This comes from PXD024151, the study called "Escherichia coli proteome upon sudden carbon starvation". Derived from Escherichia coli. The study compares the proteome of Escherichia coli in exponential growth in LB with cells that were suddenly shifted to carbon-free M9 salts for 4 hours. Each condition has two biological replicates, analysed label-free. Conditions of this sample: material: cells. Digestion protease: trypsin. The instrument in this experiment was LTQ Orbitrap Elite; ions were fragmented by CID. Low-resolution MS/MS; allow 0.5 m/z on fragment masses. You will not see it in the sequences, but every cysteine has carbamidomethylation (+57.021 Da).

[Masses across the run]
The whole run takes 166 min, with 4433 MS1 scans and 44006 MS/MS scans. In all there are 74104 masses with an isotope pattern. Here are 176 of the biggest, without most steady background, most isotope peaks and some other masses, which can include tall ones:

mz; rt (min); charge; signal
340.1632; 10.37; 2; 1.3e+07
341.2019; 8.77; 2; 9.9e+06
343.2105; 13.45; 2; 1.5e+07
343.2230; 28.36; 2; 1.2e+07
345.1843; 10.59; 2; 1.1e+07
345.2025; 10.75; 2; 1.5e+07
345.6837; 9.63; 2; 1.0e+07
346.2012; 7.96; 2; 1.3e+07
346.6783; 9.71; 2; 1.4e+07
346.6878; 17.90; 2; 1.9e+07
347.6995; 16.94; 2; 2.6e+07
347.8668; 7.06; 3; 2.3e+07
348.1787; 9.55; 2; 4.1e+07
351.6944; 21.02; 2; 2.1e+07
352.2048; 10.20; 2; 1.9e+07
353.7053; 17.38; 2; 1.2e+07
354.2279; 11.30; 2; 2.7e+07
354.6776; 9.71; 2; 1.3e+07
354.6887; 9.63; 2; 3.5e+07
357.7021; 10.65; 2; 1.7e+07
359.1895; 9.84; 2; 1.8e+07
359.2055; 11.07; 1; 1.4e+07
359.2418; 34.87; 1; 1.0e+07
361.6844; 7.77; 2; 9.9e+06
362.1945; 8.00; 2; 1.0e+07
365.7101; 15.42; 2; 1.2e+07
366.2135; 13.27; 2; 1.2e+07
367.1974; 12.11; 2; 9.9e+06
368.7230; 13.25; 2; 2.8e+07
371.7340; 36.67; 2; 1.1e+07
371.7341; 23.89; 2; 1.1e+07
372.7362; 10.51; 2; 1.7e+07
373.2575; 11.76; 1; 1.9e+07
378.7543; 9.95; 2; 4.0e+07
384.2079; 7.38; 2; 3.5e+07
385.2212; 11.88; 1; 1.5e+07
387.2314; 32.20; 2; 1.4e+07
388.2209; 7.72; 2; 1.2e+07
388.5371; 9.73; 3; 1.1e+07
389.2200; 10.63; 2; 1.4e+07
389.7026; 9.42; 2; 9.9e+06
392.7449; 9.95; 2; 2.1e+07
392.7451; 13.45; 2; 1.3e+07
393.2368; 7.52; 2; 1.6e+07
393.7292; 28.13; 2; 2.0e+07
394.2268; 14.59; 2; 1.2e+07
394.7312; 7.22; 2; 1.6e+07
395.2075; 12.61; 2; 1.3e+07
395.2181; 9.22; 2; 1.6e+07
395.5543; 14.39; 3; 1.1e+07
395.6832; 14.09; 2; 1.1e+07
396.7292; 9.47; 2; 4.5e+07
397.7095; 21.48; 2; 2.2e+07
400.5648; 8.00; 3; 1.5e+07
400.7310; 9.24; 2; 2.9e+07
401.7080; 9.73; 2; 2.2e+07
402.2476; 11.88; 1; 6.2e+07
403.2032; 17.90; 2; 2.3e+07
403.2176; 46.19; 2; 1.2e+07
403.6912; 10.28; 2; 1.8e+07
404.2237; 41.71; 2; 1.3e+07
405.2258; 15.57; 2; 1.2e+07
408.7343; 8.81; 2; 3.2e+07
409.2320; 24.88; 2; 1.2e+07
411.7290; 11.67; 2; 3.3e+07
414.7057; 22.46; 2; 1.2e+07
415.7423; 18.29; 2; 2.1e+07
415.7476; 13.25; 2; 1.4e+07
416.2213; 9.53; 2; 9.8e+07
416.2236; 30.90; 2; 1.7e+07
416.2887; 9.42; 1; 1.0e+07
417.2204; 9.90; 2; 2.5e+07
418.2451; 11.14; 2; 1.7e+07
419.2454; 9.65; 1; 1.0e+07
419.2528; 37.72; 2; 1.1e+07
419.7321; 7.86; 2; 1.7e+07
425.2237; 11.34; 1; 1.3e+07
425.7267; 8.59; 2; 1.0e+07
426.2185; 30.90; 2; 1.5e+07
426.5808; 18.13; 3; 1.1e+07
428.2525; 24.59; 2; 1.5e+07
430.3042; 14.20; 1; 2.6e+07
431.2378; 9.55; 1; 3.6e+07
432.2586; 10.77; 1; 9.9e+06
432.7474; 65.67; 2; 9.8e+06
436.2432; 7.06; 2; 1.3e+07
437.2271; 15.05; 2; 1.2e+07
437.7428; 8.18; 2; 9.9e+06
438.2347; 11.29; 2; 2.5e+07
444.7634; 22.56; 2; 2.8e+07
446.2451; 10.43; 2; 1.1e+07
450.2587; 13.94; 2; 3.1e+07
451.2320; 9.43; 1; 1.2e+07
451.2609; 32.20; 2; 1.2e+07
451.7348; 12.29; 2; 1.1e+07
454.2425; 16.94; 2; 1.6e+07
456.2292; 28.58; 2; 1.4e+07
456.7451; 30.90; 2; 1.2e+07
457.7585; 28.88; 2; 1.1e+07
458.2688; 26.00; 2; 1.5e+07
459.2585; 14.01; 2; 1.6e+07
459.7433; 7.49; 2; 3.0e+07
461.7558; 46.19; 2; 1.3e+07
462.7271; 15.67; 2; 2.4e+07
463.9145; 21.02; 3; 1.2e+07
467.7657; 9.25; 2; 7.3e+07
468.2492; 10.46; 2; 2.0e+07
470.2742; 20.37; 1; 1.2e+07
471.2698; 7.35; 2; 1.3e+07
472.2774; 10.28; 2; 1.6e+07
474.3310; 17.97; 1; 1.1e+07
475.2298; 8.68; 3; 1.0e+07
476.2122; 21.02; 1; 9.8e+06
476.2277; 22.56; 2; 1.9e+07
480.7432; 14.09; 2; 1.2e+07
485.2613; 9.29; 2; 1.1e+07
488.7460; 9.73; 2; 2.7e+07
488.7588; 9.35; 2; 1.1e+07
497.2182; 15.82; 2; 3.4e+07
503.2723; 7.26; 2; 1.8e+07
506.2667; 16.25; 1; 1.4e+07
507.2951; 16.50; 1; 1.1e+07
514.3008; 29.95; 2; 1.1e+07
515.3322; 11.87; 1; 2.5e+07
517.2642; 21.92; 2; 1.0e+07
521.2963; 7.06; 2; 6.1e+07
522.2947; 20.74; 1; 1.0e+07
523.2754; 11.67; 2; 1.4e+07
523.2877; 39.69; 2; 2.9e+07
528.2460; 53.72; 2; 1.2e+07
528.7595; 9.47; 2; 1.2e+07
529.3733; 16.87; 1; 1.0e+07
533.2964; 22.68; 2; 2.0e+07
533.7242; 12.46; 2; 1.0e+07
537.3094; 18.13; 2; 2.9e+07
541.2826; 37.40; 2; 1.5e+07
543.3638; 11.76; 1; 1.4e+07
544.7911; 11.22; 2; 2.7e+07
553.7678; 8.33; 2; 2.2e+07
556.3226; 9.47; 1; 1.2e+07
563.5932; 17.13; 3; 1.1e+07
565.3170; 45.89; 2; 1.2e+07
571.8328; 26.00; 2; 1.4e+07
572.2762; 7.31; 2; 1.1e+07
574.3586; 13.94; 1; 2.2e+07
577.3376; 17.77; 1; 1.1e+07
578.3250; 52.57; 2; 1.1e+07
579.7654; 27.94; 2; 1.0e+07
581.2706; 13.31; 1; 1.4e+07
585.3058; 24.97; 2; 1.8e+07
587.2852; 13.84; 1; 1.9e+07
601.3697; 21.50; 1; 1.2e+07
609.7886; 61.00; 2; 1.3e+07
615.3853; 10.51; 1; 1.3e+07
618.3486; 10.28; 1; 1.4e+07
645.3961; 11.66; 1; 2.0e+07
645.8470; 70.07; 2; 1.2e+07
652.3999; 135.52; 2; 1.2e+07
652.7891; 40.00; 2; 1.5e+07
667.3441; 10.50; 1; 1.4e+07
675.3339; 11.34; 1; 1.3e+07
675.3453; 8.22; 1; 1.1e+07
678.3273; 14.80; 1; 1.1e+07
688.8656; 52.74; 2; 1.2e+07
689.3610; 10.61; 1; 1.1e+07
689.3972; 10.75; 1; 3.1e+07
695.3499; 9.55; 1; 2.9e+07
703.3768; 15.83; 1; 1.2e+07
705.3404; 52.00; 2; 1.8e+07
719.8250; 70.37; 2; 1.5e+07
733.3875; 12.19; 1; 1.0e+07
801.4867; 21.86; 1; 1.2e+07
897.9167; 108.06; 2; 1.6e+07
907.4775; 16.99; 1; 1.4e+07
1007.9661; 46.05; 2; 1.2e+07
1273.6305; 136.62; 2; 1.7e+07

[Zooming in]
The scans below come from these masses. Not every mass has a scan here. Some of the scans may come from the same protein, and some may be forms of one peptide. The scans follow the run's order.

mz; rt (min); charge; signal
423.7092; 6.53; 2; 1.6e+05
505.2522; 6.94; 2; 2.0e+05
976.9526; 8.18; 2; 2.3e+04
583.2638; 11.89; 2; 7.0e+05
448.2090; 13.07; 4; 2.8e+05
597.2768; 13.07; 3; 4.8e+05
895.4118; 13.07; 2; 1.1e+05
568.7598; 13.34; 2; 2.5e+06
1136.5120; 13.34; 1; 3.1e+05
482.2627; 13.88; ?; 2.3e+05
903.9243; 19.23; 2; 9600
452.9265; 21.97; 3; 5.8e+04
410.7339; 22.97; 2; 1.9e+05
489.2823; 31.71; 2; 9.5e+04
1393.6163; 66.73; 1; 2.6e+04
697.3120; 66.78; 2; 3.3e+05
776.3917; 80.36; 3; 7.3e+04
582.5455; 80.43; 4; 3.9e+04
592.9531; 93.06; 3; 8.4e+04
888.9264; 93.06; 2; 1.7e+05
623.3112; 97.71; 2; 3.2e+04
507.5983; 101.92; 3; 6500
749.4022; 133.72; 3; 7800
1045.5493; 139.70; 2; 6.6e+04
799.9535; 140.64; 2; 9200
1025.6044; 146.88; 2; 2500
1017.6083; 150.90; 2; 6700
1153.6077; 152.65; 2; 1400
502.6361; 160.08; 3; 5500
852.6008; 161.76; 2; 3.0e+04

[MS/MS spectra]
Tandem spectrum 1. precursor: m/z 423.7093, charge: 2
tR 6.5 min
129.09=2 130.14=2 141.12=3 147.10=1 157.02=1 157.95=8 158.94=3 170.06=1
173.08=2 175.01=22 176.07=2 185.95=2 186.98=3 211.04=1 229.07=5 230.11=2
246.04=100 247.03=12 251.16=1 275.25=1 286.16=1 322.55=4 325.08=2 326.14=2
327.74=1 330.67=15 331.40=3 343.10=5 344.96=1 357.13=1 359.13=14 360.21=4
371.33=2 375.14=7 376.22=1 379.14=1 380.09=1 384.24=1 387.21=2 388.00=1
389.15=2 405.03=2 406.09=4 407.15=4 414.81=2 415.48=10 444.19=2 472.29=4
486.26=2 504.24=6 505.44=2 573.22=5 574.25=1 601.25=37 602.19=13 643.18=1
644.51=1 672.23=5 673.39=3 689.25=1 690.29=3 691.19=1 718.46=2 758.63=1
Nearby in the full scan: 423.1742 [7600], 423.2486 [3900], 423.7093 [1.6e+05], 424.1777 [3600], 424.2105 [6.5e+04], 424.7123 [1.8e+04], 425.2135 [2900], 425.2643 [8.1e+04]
Peptide: ADREEAR
Match confidence: confident, 99%
From: Translation initiation factor IF-2 (infB, P0A706)
Annotation:
y1-NH3 157.95
y1 175.01
b2 186.98
y2-NH3 229.07
y2 246.04
b3-NH3 326.14
y5++ 330.67
b3 343.10
y3 375.14
y3 M+1 376.22
parent-NH3++ 415.48
b4 472.29
y4-H2O 486.26
y4 504.24
a5 573.22
b5 601.25
b5 M+1 602.19
b6 672.23
b6 M+1 673.39

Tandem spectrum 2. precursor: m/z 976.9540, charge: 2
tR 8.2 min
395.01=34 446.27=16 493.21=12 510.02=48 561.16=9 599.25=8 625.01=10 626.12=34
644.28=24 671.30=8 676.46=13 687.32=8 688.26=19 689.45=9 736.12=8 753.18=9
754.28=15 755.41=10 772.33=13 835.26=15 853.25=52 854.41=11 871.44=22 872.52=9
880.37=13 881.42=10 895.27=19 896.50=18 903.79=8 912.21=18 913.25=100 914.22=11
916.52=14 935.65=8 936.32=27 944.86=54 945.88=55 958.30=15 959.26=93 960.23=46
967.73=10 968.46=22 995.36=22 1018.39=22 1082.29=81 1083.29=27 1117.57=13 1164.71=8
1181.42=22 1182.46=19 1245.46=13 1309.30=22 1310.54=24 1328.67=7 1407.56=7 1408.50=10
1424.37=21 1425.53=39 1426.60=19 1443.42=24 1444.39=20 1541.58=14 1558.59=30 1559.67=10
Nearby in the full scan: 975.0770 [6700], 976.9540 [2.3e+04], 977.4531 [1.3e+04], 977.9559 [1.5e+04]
Peptide: EAAEKDKVSNQQDDM[Oxidation]TK
Match confidence: confident, 99%
From: Translation initiation factor IF-2 (infB, P0A706)
Annotation:
y3 395.01
y4 510.02
y5 625.01
b6-H2O 626.12
b6 644.28
y6-NH3 736.12
y6 753.18
b7-H2O 754.28
b7 772.33
b15++ or b8-H2O 853.25
b8 871.44
b8 M+1 872.52
y16++ 912.21
b9 958.30
parent-H2O++ 967.73
y8 995.36
y9 1082.29
y9 M+1 1083.29
y10 1181.42
y11 1309.30
b12-H2O 1310.54
b12 1328.67
y12-NH3 1407.56
y12 1424.37
b13-H2O 1425.53
b13-H2O M+1 1426.60
b13 1443.42
b13 M+1 1444.39
b14-NH3 1541.58
b14 1558.59
b14 M+1 1559.67

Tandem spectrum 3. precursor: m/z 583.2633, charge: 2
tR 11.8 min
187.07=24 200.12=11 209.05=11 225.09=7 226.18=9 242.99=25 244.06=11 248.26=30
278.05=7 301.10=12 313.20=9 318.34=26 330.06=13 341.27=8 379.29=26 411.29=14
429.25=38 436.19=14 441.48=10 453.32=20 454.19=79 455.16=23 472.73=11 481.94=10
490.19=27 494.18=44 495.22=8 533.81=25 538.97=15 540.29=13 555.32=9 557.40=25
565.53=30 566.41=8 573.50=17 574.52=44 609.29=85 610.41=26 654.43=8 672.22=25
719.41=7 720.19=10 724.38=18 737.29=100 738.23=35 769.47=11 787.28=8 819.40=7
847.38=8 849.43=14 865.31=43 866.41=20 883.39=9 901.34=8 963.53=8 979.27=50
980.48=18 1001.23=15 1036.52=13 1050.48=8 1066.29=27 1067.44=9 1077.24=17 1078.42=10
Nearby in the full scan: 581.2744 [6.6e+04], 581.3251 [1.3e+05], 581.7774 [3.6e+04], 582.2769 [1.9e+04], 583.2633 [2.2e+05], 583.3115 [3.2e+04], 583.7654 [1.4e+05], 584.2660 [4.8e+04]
Peptide: VSNQQDDMTK
Match confidence: confident, 99%
From: Translation initiation factor IF-2 (infB, P0A706)
Annotation:
b2 187.07
y2 248.26
b3 301.10
y3 379.29
b4-H2O 411.29
b4 429.25
y8++ 490.19
y4 494.18
y4 M+1 495.22
y9++ 533.81
b5-NH3 540.29
b5 557.40
parent-H2O++ 574.52
y5 609.29
y5 M+1 610.41
b6-H2O 654.43
b6 672.22
y6-H2O 719.41
y6 737.29
y6 M+1 738.23
b7 787.28
y7 865.31
y7 M+1 866.41
b8-NH3 901.34
y8 979.27
b9-H2O 1001.23
y9 1066.29
y9 M+1 1067.44

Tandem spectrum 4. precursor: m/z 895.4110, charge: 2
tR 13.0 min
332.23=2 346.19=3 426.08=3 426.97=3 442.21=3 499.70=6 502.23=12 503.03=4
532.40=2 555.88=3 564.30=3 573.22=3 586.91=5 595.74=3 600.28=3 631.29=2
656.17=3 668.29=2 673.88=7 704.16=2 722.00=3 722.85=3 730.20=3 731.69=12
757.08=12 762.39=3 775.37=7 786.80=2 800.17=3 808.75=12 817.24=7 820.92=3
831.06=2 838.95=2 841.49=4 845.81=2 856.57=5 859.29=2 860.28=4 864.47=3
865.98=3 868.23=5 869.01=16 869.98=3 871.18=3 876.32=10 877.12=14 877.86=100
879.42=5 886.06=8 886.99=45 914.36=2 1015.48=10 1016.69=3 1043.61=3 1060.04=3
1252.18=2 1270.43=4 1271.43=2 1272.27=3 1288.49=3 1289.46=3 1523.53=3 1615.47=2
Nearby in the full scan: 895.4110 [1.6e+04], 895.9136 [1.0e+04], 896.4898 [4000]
Peptide: QAEDESDREVEGGRGR
Match confidence: confident, 99%
From: Translation initiation factor IF-2 (infB, P0A706)
Annotation:
b4-H2O 426.08
b4-NH3 426.97
y5 502.23
y5 M+1 503.03
b5 573.22
y6 631.29
y7 730.20
y13++ 731.69
b7-H2O 757.08
b7 775.37
b15++ 808.75
y8-H2O 841.49
y8 859.29
parent-H2O++ 886.06
b8-NH3 914.36
y9 1015.48
b11-H2O 1270.43
b11 1288.49
b11 M+1 1289.46

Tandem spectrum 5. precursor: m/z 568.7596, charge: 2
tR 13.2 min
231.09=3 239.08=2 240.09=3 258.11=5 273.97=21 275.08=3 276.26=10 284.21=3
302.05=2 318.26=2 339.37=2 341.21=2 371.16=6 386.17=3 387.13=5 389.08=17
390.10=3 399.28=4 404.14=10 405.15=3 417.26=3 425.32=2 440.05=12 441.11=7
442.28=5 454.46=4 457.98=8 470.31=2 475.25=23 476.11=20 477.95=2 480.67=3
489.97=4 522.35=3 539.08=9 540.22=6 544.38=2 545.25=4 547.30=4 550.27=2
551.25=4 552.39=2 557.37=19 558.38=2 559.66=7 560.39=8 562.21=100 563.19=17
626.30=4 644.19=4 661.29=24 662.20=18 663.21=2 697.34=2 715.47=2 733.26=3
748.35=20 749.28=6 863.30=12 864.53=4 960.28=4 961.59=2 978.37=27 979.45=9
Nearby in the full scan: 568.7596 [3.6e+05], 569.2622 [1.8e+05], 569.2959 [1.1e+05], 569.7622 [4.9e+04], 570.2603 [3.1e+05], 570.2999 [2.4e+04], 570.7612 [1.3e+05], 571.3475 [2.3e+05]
Peptide: SADDSVSAQEK
Match confidence: confident, 99%
From: Translation initiation factor IF-2 (infB, P0A706)
Annotation:
y2-H2O 258.11
b3 273.97
y2 276.26
b4-H2O 371.16
y3-H2O 386.17
y3-NH3 387.13
b4 389.08
b4 M+1 390.10
y3 404.14
y3 M+1 405.15
y4 475.25
b5 476.11
y5-NH3 545.25
parent-H2O++ 559.66
y5 562.21
y5 M+1 563.19
y6 661.29
b8 733.26
y7 748.35
y7 M+1 749.28
y8 863.30
y9-H2O 960.28
y9 978.37
y9 M+1 979.45

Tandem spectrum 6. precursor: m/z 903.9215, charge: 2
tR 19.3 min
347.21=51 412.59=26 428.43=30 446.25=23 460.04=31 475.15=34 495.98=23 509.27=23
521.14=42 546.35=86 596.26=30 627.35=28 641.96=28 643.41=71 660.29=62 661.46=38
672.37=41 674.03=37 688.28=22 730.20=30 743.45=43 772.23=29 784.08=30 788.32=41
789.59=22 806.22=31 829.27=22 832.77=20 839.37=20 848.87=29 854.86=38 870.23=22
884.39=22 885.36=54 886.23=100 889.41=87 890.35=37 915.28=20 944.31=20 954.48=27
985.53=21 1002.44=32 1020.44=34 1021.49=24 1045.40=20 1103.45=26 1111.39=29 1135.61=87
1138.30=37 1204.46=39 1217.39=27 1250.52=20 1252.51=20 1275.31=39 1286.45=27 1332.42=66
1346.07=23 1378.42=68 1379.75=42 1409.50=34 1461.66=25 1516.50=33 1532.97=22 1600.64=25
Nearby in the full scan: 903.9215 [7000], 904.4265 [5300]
Relative to scan 3, this peptide measures about 641.32 Da heavier. Shared peaks include that scan's b6. Moved by the same mass: that scan's y2 to 889.41 (y8 here), y3 to 1020.44 (y9 here), y4 to 1135.61 (y10 here), y5 to 1250.52 (y11 here), y6 to 1378.42 (y12 here).
Peptide: VSNQQDDMTKNAQAEK
Match confidence: confident, 99%
From: Translation initiation factor IF-2 (infB, P0A706)
Annotation:
y3 347.21
y4 475.15
y5 546.35
y6 660.29
b6 672.37
y7 788.32
y15++ 854.86
y8 889.41
y8 M+1 890.35
y9 1020.44
y9 M+1 1021.49
y10 1135.61
y11 1250.52
b12 1332.42
y12 1378.42

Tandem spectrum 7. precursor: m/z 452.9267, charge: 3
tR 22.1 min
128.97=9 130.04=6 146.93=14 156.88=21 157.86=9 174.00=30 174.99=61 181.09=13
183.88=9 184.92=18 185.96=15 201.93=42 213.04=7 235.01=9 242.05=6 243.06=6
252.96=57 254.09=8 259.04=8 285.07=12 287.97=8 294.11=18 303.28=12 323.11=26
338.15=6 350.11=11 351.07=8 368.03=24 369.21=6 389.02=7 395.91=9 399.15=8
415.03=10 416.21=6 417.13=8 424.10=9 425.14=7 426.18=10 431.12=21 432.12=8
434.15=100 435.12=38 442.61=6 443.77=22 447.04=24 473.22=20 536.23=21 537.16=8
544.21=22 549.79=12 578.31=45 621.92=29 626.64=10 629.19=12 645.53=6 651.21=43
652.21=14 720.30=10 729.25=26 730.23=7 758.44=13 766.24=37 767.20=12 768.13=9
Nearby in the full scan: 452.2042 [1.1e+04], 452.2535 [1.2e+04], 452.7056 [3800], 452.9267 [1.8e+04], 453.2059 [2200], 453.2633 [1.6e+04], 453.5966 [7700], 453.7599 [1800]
Peptide: NSGPDKLTLQRK
Match confidence: confident, 99%
From: Translation initiation factor IF-2 (infB, P0A706)
Annotation:
y1-H2O 128.97
y1 146.93
a2 174.00
b2-H2O 183.88
b2-NH3 184.92
b2 201.93
b3-NH3 242.05
b3 259.04
y2-H2O 285.07
y2 303.28
b4-H2O 338.15
y11+++ 415.03
y3 431.12
y3 M+1 432.12
y7++ 443.77
parent-H2O+++ 447.04
y4 544.21
y9++ 549.79
y10++ 578.31
y11++ 621.92
y5 645.53
y6 758.44

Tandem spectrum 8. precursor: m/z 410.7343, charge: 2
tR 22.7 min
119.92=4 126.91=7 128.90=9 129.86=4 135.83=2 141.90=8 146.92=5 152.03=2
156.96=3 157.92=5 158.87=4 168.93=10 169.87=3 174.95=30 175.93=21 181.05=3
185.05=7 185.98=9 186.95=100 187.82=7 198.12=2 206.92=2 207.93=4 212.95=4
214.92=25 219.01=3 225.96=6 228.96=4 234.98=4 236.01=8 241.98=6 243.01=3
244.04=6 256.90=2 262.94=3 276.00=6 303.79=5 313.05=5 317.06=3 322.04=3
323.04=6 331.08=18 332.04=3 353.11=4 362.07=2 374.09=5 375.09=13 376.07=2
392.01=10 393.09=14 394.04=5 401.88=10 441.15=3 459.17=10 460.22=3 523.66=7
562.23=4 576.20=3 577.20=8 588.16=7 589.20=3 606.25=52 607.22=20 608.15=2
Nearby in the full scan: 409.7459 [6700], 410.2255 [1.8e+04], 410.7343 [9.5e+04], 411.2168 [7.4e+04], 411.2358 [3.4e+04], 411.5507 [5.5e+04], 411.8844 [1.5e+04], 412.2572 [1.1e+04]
Peptide: DVFKSPK
Match confidence: confident, 99%
From: Translation initiation factor IF-2 (infB, P0A706)
Annotation:
immonium F 119.92
y1 146.92
a2 186.95
b2 214.92
y2 244.04
y3-H2O 313.05
y3 331.08
b3 362.07
parent-H2O++ 401.88
y4-H2O 441.15
y4 459.17
y4 M+1 460.22
b5 577.20
y5 606.25
y5 M+1 607.22

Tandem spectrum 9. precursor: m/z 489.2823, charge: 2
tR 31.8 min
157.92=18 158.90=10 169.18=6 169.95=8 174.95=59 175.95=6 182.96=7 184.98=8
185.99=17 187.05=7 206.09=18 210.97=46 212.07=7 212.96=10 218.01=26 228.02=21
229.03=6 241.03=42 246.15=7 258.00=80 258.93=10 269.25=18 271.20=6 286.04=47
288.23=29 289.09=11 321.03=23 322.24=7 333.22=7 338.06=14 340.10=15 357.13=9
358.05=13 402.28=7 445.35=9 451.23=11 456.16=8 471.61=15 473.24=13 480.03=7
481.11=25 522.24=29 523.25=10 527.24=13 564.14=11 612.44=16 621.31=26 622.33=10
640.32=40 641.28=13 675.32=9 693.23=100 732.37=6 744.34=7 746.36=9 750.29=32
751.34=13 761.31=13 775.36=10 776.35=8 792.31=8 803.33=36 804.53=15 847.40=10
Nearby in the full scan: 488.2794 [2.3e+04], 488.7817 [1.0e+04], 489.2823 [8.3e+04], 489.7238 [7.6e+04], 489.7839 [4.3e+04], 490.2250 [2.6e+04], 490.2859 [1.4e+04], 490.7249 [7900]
Peptide: AREVALYR
Match confidence: confident, 99%
From: Translation initiation factor IF-2 (infB, P0A706)
Annotation:
y1 174.95
b2-NH3 210.97
b2 228.02
y2-NH3 321.03
y2 338.06
b3-NH3 340.10
b3 357.13
y3 451.23
b4 456.16
y4 522.24
y4 M+1 523.25
b5 527.24
y5 621.31
y5 M+1 622.33
b6 640.32
b6 M+1 641.28
y6-H2O 732.37
y6 750.29
y6 M+1 751.34
a7 775.36
b7 803.33
b7 M+1 804.53

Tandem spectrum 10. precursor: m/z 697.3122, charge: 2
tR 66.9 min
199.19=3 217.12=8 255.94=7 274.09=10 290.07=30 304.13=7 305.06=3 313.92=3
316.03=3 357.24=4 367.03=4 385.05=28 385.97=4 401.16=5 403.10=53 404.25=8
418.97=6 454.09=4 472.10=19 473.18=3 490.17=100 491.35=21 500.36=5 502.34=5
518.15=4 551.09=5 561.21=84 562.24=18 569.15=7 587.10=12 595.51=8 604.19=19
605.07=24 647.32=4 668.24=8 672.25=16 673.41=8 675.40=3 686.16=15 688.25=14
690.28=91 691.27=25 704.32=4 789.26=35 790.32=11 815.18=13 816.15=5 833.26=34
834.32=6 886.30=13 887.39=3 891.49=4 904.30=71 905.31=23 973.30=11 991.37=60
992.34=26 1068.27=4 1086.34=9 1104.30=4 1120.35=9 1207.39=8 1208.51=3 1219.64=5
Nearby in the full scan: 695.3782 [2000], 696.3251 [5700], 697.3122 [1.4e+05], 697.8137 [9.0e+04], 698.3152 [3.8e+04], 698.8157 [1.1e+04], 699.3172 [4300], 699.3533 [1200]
Peptide: DASESDVEASLDR
Match confidence: confident, 99%
From: Succinate dehydrogenase flavoprotein subunit (sdhA, P0AC43)
Annotation:
b3-H2O 255.94
b3 274.09
y2 290.07
b4-H2O 385.05
b4-H2O M+1 385.97
b4 or y3 403.10
b5-H2O 472.10
y4 490.17
y4 M+1 491.35
y5 561.21
y5 M+1 562.24
b6-H2O 587.10
y11++ 604.19
b6 605.07
y6-H2O 672.25
y6-H2O M+1 673.41
b7-H2O 686.16
parent-H2O++ 688.25
y6 690.28
y6 M+1 691.27
b7 704.32
y7 789.26
y7 M+1 790.32
b8-H2O 815.18
b8-H2O M+1 816.15
b8 833.26
b8 M+1 834.32
b9-H2O 886.30
y8 or b9 904.30
b10-H2O 973.30
y9 991.37
y9 M+1 992.34
b11-H2O 1086.34
b11 1104.30
y10 1120.35
y11 1207.39
y11 M+1 1208.51

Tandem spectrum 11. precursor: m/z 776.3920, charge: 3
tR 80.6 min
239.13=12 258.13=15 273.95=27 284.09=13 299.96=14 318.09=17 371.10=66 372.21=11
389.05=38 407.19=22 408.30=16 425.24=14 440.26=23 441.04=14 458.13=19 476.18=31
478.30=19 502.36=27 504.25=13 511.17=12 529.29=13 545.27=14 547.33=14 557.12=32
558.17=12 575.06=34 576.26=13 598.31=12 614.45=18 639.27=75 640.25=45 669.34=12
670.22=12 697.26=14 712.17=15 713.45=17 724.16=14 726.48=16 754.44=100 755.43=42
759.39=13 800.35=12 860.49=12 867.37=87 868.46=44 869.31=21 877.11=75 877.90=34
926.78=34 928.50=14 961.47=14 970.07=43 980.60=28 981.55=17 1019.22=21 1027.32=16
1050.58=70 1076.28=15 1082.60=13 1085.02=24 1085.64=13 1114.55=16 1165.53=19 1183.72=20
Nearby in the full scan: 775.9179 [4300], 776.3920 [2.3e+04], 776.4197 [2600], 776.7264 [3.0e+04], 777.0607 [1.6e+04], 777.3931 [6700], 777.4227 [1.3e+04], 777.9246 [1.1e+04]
Peptide: SADDSVSAQEKQTLIDHLNQK
Match confidence: confident, 99%
From: Translation initiation factor IF-2 (infB, P0A706)
Annotation:
y2-NH3 258.13
b3 273.95
y3-H2O or b4-H2O 371.10
y3 or b4 389.05
b5-H2O 458.13
b5 476.18
y4 502.36
b6-H2O 557.12
b6-H2O M+1 558.17
b6 575.06
y5 639.27
y11++ 669.34
y6 754.44
y6 M+1 755.43
y7 867.37
y7 M+1 868.46
y15++ 877.11
y16++ 926.78
y17++ or b18++ 970.07
y8 980.60
y8 M+1 981.55
b19++ or y18++ 1027.32
y19++ 1085.02

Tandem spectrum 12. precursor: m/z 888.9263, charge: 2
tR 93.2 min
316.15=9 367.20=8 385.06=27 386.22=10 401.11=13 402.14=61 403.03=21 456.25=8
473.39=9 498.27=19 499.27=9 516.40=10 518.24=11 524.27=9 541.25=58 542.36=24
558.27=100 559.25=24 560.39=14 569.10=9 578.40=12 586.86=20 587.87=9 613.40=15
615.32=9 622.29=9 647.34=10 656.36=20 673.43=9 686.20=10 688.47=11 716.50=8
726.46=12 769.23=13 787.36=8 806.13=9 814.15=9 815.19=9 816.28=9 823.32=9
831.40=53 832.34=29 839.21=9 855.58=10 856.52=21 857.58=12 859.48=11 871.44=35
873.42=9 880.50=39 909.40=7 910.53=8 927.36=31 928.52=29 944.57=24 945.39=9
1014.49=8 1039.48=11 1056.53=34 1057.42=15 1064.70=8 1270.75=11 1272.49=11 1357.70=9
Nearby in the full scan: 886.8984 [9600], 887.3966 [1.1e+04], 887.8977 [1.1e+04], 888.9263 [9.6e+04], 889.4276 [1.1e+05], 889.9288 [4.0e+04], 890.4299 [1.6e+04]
Against scan 10, this peptide measures about 383.23 Da heavier. Shifted by that mass: scan 10's y2 to 673.43 (y5 here), y4 to 873.42 (y7 here), y5 to 944.57 (y8 here).
Peptide: DASESDVEASLDRLNR
Match confidence: confident, 99%
From: Succinate dehydrogenase flavoprotein subunit (sdhA, P0AC43)
Annotation:
b4-H2O or y3-NH3 385.06
y3 402.14
y4-NH3 541.25
y4-NH3 M+1 542.36
y4 558.27
y4 M+1 559.25
y10++ 586.86
y5-NH3 656.36
y5 673.43
b7-H2O 686.20
y15++ 831.40
y7 873.42
y8 944.57
y8 M+1 945.39

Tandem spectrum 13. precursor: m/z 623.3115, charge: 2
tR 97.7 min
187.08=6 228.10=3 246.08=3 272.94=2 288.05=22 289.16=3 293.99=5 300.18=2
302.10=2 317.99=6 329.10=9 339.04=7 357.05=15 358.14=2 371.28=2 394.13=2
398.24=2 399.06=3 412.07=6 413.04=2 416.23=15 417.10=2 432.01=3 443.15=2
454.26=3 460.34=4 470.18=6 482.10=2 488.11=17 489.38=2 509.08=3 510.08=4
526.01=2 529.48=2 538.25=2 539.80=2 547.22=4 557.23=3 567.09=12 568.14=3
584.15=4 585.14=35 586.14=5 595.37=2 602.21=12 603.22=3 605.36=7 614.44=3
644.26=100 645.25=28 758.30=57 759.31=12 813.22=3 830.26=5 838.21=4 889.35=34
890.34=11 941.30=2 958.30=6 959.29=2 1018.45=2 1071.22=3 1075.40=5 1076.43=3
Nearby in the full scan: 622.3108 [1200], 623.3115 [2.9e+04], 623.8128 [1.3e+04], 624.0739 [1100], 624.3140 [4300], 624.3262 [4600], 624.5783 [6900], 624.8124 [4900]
Peptide: GLGEMNPMQLR
Match confidence: confident, 99%
From: DNA topoisomerase 4 subunit B (parE, P20083)
Annotation:
b3 228.10
y2 288.05
a4 329.10
b4-H2O 339.04
b4 357.05
b4 M+1 358.14
y3-H2O 398.24
y3 416.23
y3 M+1 417.10
b5-H2O 470.18
b5 488.11
y4 547.22
b6-H2O 584.15
b6-NH3 585.14
b6-NH3 M+1 586.14
b6 602.21
b6 M+1 603.22
y5 644.26
y5 M+1 645.25
y6 758.30
y6 M+1 759.31
b8-NH3 813.22
b8 830.26
y7 889.35
y7 M+1 890.34
b9-NH3 941.30
b9 958.30
b9 M+1 959.29
y8 1018.45
y9 1075.40
y9 M+1 1076.43

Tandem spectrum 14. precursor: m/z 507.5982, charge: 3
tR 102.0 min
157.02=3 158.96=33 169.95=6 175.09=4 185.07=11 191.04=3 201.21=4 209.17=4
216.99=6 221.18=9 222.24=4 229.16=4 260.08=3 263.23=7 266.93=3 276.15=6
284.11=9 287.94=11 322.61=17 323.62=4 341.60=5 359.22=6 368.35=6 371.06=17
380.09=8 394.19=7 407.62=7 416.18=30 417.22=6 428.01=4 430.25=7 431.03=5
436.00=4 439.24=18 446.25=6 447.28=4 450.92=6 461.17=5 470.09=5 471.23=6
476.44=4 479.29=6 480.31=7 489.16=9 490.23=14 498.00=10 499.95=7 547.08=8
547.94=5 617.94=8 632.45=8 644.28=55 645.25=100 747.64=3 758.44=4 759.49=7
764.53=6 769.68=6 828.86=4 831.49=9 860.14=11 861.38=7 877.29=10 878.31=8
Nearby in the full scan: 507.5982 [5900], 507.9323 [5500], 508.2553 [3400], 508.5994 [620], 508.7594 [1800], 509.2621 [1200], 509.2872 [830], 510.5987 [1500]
Relative to scan 13, the neutral mass is about 275.16 Da heavier. The peaks in common include scan 13's y2, y3, y4, y5 and y6. Moved by the same mass: that scan's b6 to 877.29 (b8 here).
Peptide: FKGLGEMNPMQLR
Match confidence: confident, 99%
From: DNA topoisomerase 4 subunit B (parE, P20083)
Annotation:
y1 175.09
b2 276.15
y2 287.94
y5++ 322.61
y6++ 380.09
y3 416.18
y3 M+1 417.22
b8++ 439.24
b4 446.25
y4 547.08
y5 644.28
y6 758.44
b8 877.29

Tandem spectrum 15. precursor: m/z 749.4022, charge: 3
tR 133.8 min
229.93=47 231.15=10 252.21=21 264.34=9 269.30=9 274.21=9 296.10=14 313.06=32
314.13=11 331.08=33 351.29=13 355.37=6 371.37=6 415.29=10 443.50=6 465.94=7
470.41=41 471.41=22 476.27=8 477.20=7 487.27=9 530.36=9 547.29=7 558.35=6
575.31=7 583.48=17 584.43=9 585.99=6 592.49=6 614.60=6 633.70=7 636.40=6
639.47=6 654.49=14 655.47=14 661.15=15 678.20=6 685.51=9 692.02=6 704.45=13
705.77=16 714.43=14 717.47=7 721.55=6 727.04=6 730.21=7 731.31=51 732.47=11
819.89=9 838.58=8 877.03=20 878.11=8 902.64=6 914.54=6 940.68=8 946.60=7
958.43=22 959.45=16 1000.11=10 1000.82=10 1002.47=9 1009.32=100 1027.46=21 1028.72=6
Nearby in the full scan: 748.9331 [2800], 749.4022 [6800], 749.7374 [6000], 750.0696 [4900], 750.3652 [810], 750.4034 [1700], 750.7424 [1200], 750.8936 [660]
Peptide: TQTYNADAIEVLTGLEPVRR
Match confidence: fairly confident, 90%
From: DNA topoisomerase 4 subunit B (parE, P20083)
Annotation:
b2 229.93
y4++ 264.34
y2-H2O or b3-H2O 313.06
y2 or b3 331.08
b6-H2O 661.15
y13++ 727.04
b14-H2O++ 730.21
y15++ 819.89
y16++ 877.03
y17++ or b18++ 958.43
y18-H2O++ 1000.11
y18++ 1009.32
b19-H2O++ 1027.46

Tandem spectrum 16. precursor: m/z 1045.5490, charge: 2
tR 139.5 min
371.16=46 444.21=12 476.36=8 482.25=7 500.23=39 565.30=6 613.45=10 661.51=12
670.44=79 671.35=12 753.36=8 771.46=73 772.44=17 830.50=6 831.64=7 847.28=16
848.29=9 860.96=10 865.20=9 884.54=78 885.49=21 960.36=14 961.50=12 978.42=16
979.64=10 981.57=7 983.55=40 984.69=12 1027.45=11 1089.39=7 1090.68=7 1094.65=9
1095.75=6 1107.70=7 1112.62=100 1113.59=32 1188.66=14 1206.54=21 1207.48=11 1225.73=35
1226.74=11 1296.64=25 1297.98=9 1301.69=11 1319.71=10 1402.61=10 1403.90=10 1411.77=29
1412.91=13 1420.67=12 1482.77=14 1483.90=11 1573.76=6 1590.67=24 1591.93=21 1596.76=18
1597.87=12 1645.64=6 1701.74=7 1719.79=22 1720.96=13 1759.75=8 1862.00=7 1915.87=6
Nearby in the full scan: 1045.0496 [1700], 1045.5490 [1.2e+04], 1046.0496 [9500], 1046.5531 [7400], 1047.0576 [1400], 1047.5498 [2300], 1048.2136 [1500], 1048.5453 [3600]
Peptide: TQTYNADAIEVLTGLEPVR
Match confidence: confident, 99%
From: DNA topoisomerase 4 subunit B (parE, P20083)
Annotation:
y3 371.16
b4-H2O 476.36
y4-H2O 482.25
y4 500.23
y5 or y11++ 613.45
y6 670.44
y6 M+1 671.35
y7-H2O 753.36
y7 771.46
y7 M+1 772.44
b8-H2O 847.28
b8 865.20
y8 884.54
y8 M+1 885.49
b9-H2O 960.36
b9 978.42
y9 983.55
y9 M+1 984.69
b10-H2O 1089.39
y10-H2O 1094.65
y10-H2O M+1 1095.75
y10 1112.62
y10 M+1 1113.59
b11 1206.54
b11 M+1 1207.48
y11 1225.73
y11 M+1 1226.74
y12 1296.64
b12-H2O 1301.69
b12 1319.71
b13-H2O 1402.61
y13 1411.77
y13 M+1 1412.91
b13 1420.67
y14 1482.77
y14 M+1 1483.90
b15-NH3 1573.76
b15 1590.67
y15 1596.76
y15 M+1 1597.87
b16-H2O 1701.74
b16 1719.79
b16 M+1 1720.96
y16 1759.75
b18 1915.87

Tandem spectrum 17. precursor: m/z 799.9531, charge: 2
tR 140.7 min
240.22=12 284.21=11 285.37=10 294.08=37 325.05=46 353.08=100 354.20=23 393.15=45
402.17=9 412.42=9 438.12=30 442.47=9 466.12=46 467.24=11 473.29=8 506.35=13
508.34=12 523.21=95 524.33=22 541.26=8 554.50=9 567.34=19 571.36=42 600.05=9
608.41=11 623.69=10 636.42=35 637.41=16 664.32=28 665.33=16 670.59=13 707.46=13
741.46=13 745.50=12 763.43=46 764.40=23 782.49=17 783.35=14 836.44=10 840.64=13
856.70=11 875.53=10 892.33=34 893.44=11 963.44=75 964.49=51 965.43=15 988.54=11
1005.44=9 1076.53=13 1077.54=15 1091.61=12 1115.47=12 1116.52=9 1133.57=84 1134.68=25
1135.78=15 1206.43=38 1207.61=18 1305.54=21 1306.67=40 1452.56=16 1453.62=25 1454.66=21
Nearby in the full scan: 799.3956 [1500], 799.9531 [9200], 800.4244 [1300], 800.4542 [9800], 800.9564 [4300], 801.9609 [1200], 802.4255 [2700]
Peptide: [Gln->pyro-Glu]-QQIIGLAEVRDVFK
Match confidence: confident, 99%
From: Translation initiation factor IF-2 (infB, P0A706)
Annotation:
y2 294.08
a3 325.05
b3 353.08
b3 M+1 354.20
y3 393.15
b4 466.12
b4 M+1 467.24
b5 523.21
b5 M+1 524.33
y10++ 567.34
y11++ 623.69
b6 636.42
b6 M+1 637.41
y5 664.32
y5 M+1 665.33
b7 707.46
y6 763.43
y6 M+1 764.40
b8 836.44
y7 892.33
y7 M+1 893.44
y8 963.44
y8 M+1 964.49
y9 1076.53
b10 1091.61
y10 1133.57
y10 M+1 1134.68
b11 1206.43
b11 M+1 1207.61
b12 1305.54
b13 1452.56

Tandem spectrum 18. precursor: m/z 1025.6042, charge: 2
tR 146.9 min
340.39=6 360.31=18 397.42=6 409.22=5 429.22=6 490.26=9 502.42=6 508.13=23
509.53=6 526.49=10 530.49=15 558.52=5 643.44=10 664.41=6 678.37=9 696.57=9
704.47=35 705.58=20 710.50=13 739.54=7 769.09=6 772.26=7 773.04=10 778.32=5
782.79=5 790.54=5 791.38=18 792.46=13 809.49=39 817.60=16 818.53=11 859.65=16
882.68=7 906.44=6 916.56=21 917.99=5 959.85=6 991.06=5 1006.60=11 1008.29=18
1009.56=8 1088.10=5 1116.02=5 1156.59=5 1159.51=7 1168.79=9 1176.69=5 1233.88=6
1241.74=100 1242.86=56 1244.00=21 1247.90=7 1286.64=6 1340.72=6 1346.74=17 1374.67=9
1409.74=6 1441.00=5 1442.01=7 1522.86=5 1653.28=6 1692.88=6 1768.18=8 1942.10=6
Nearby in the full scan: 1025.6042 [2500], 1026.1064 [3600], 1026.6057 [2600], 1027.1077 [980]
Peptide: AVIPDLTVPDLVIPTLM[Oxidation]VK
Match confidence: fairly confident, 90%
From: Sodium/pantothenate symporter (panF, P16256)
Annotation:
y6 704.47
y6 M+1 705.58
b7 710.50
y14-H2O++ 769.09
y14++ 778.32
b8-H2O 791.38
b8 809.49
y7 817.60
y7 M+1 818.53
b9 906.44
y8 916.56
b12 1233.88
y11 1241.74
y11 M+1 1242.86
y12 1340.72
b13 1346.74
y13 1442.01

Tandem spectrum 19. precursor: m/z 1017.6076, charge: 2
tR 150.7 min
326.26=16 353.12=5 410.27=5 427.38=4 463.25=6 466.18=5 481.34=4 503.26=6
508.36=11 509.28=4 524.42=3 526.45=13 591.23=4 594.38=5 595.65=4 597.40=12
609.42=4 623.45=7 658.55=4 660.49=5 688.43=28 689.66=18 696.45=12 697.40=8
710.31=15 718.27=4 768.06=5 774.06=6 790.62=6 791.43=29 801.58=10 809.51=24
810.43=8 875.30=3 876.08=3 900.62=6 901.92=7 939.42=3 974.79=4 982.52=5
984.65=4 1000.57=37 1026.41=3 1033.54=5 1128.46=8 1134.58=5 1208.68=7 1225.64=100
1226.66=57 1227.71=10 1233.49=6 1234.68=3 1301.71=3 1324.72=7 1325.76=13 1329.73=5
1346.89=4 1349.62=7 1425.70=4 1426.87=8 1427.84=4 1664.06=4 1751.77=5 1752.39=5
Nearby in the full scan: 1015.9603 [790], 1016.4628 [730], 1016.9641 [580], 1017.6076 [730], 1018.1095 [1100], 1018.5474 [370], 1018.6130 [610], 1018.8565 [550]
Relative to scan 18, this peptide measures about 15.99 Da lighter. The peaks in common include that scan's b7, b8, b12 and b13. Moved by the same mass: scan 18's y6 to 688.43, y7 to 801.58, y8 to 900.62, y11 to 1225.64, y12 to 1324.72.
Peptide: AVIPDLTVPDLVIPTLMVK
Match confidence: confident, 99%
From: Sodium/pantothenate symporter (panF, P16256)
Annotation:
a4 353.12
b6 609.42
y6 688.43
b7 710.31
b8-H2O 791.43
y7 801.58
b8 809.51
b8 M+1 810.43
y8 900.62
y10 1128.46
b11 1134.58
y11-NH3 1208.68
y11 1225.64
y11 M+1 1226.66
b12 1233.49
b12 M+1 1234.68
y12 1324.72
b13 1346.89

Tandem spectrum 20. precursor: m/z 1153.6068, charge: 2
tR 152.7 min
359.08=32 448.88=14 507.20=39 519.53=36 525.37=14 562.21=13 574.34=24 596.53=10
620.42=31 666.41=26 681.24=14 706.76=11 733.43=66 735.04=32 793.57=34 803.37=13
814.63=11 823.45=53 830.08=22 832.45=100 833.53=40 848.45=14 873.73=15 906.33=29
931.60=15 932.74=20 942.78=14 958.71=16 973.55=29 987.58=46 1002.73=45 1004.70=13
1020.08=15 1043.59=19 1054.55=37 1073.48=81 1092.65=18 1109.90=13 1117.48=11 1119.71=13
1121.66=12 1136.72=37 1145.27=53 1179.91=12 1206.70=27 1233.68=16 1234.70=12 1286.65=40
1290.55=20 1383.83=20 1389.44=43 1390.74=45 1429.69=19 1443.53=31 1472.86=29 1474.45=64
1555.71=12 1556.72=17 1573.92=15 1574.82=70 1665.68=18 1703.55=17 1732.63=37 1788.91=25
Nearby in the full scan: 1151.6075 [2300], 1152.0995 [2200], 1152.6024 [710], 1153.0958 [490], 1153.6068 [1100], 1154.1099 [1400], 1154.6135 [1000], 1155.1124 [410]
Peptide: VVALGDTDFTDVAAVVITAADSR
Match confidence: fairly confident, 90%
From: Constitutive ornithine decarboxylase (speC, P21169)
Annotation:
y5 519.53
y6 620.42
y7 733.43
y8-H2O 814.63
y8 832.45
y8 M+1 833.53
y9 931.60
y10 1002.73
y21++ 1054.55
y11 1073.48
b12 1233.68
b12 M+1 1234.70
b13-H2O 1286.65
b16-H2O 1555.71
b16 1573.92

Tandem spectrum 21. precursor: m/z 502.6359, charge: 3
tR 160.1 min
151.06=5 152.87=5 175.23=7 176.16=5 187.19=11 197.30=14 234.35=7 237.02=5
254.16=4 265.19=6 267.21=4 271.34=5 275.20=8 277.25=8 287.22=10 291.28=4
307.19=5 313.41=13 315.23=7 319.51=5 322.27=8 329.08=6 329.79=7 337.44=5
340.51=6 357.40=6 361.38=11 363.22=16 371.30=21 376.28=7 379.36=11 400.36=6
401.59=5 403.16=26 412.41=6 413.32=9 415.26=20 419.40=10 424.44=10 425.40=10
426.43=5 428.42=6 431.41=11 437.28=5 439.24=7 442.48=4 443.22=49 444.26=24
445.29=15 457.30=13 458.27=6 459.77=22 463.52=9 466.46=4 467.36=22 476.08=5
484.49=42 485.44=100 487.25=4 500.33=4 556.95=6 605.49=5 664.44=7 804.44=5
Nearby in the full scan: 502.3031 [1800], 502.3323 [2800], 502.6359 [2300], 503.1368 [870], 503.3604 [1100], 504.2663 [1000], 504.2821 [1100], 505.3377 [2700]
Peptide: HLVILVEELRER
Match confidence: fairly confident, 85%
From: DNA invertase from prophage CP-933H (pinH, Q8X7L1)
Annotation:
y1 175.23
y4++ or y2-NH3 287.22
a3 322.27
b7++ 403.16
y10+++ 419.40
y3-NH3 443.22
b8++ 467.36
b7 804.44

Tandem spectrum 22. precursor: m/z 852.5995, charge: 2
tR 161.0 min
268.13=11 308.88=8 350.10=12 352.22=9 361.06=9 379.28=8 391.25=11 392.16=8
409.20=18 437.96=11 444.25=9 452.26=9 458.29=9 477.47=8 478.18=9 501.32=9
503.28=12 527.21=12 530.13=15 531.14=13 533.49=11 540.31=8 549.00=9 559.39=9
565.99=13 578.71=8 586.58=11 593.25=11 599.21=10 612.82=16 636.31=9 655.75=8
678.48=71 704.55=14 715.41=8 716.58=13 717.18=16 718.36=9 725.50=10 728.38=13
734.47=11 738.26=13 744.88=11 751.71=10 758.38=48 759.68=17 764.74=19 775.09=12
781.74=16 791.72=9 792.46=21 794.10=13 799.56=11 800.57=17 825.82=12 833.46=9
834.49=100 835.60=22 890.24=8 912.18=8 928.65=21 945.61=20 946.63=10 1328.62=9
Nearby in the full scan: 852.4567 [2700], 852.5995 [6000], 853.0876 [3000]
Peptide: not identified

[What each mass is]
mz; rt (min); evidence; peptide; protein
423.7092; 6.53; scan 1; ADREEAR; infB
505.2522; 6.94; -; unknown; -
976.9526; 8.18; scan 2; EAAEKDKVSNQQDDM[Oxidation]TK; infB
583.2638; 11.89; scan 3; VSNQQDDMTK; infB
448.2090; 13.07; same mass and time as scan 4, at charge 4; QAEDESDREVEGGRGR; infB
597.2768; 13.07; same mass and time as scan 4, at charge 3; QAEDESDREVEGGRGR; infB
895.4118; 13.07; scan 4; QAEDESDREVEGGRGR; infB
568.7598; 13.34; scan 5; SADDSVSAQEK; infB
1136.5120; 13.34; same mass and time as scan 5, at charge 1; SADDSVSAQEK; infB
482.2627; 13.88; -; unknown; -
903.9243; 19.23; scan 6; VSNQQDDMTKNAQAEK; infB
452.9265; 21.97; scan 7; NSGPDKLTLQRK; infB
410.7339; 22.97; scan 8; DVFKSPK; infB
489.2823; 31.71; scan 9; AREVALYR; infB
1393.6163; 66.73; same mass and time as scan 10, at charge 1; DASESDVEASLDR; sdhA
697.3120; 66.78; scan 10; DASESDVEASLDR; sdhA
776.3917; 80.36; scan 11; SADDSVSAQEKQTLIDHLNQK; infB
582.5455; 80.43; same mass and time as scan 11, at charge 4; SADDSVSAQEKQTLIDHLNQK; infB
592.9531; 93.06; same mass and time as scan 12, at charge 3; DASESDVEASLDRLNR; sdhA
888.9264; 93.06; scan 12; DASESDVEASLDRLNR; sdhA
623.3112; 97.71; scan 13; GLGEMNPMQLR; parE
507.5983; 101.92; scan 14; FKGLGEMNPMQLR; parE
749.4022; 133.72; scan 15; TQTYNADAIEVLTGLEPVRR; parE
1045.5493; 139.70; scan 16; TQTYNADAIEVLTGLEPVR; parE
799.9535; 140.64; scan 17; [Gln->pyro-Glu]-QQIIGLAEVRDVFK; infB
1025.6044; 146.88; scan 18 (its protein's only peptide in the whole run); AVIPDLTVPDLVIPTLM[Oxidation]VK; panF (rests on one peptide)
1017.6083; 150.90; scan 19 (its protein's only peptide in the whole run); AVIPDLTVPDLVIPTLMVK; panF (rests on one peptide)
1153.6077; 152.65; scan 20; VVALGDTDFTDVAAVVITAADSR; speC
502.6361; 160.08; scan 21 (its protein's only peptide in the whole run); HLVILVEELRER; pinH (rests on one peptide)
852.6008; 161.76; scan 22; unknown; -

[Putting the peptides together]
- Scans 1, 2, 3, 4, 5, 6, 7, 8, 9, 11 and 17: 11 peptides of Translation initiation factor IF-2 (infB, P0A706). These scans cover residues 32-64, 151-173, 238-253, 273-279, 650-657 and 792-808 of its 890 residues.
- Scans 10 and 12: 2 peptides of Succinate dehydrogenase flavoprotein subunit (sdhA, P0AC43). These scans cover residues 431-446 of its 588 residues.
- Scans 13, 14, 15 and 16: 4 peptides of DNA topoisomerase 4 subunit B (parE, P20083). These scans cover residues 2-21 and 563-575 of its 630 residues.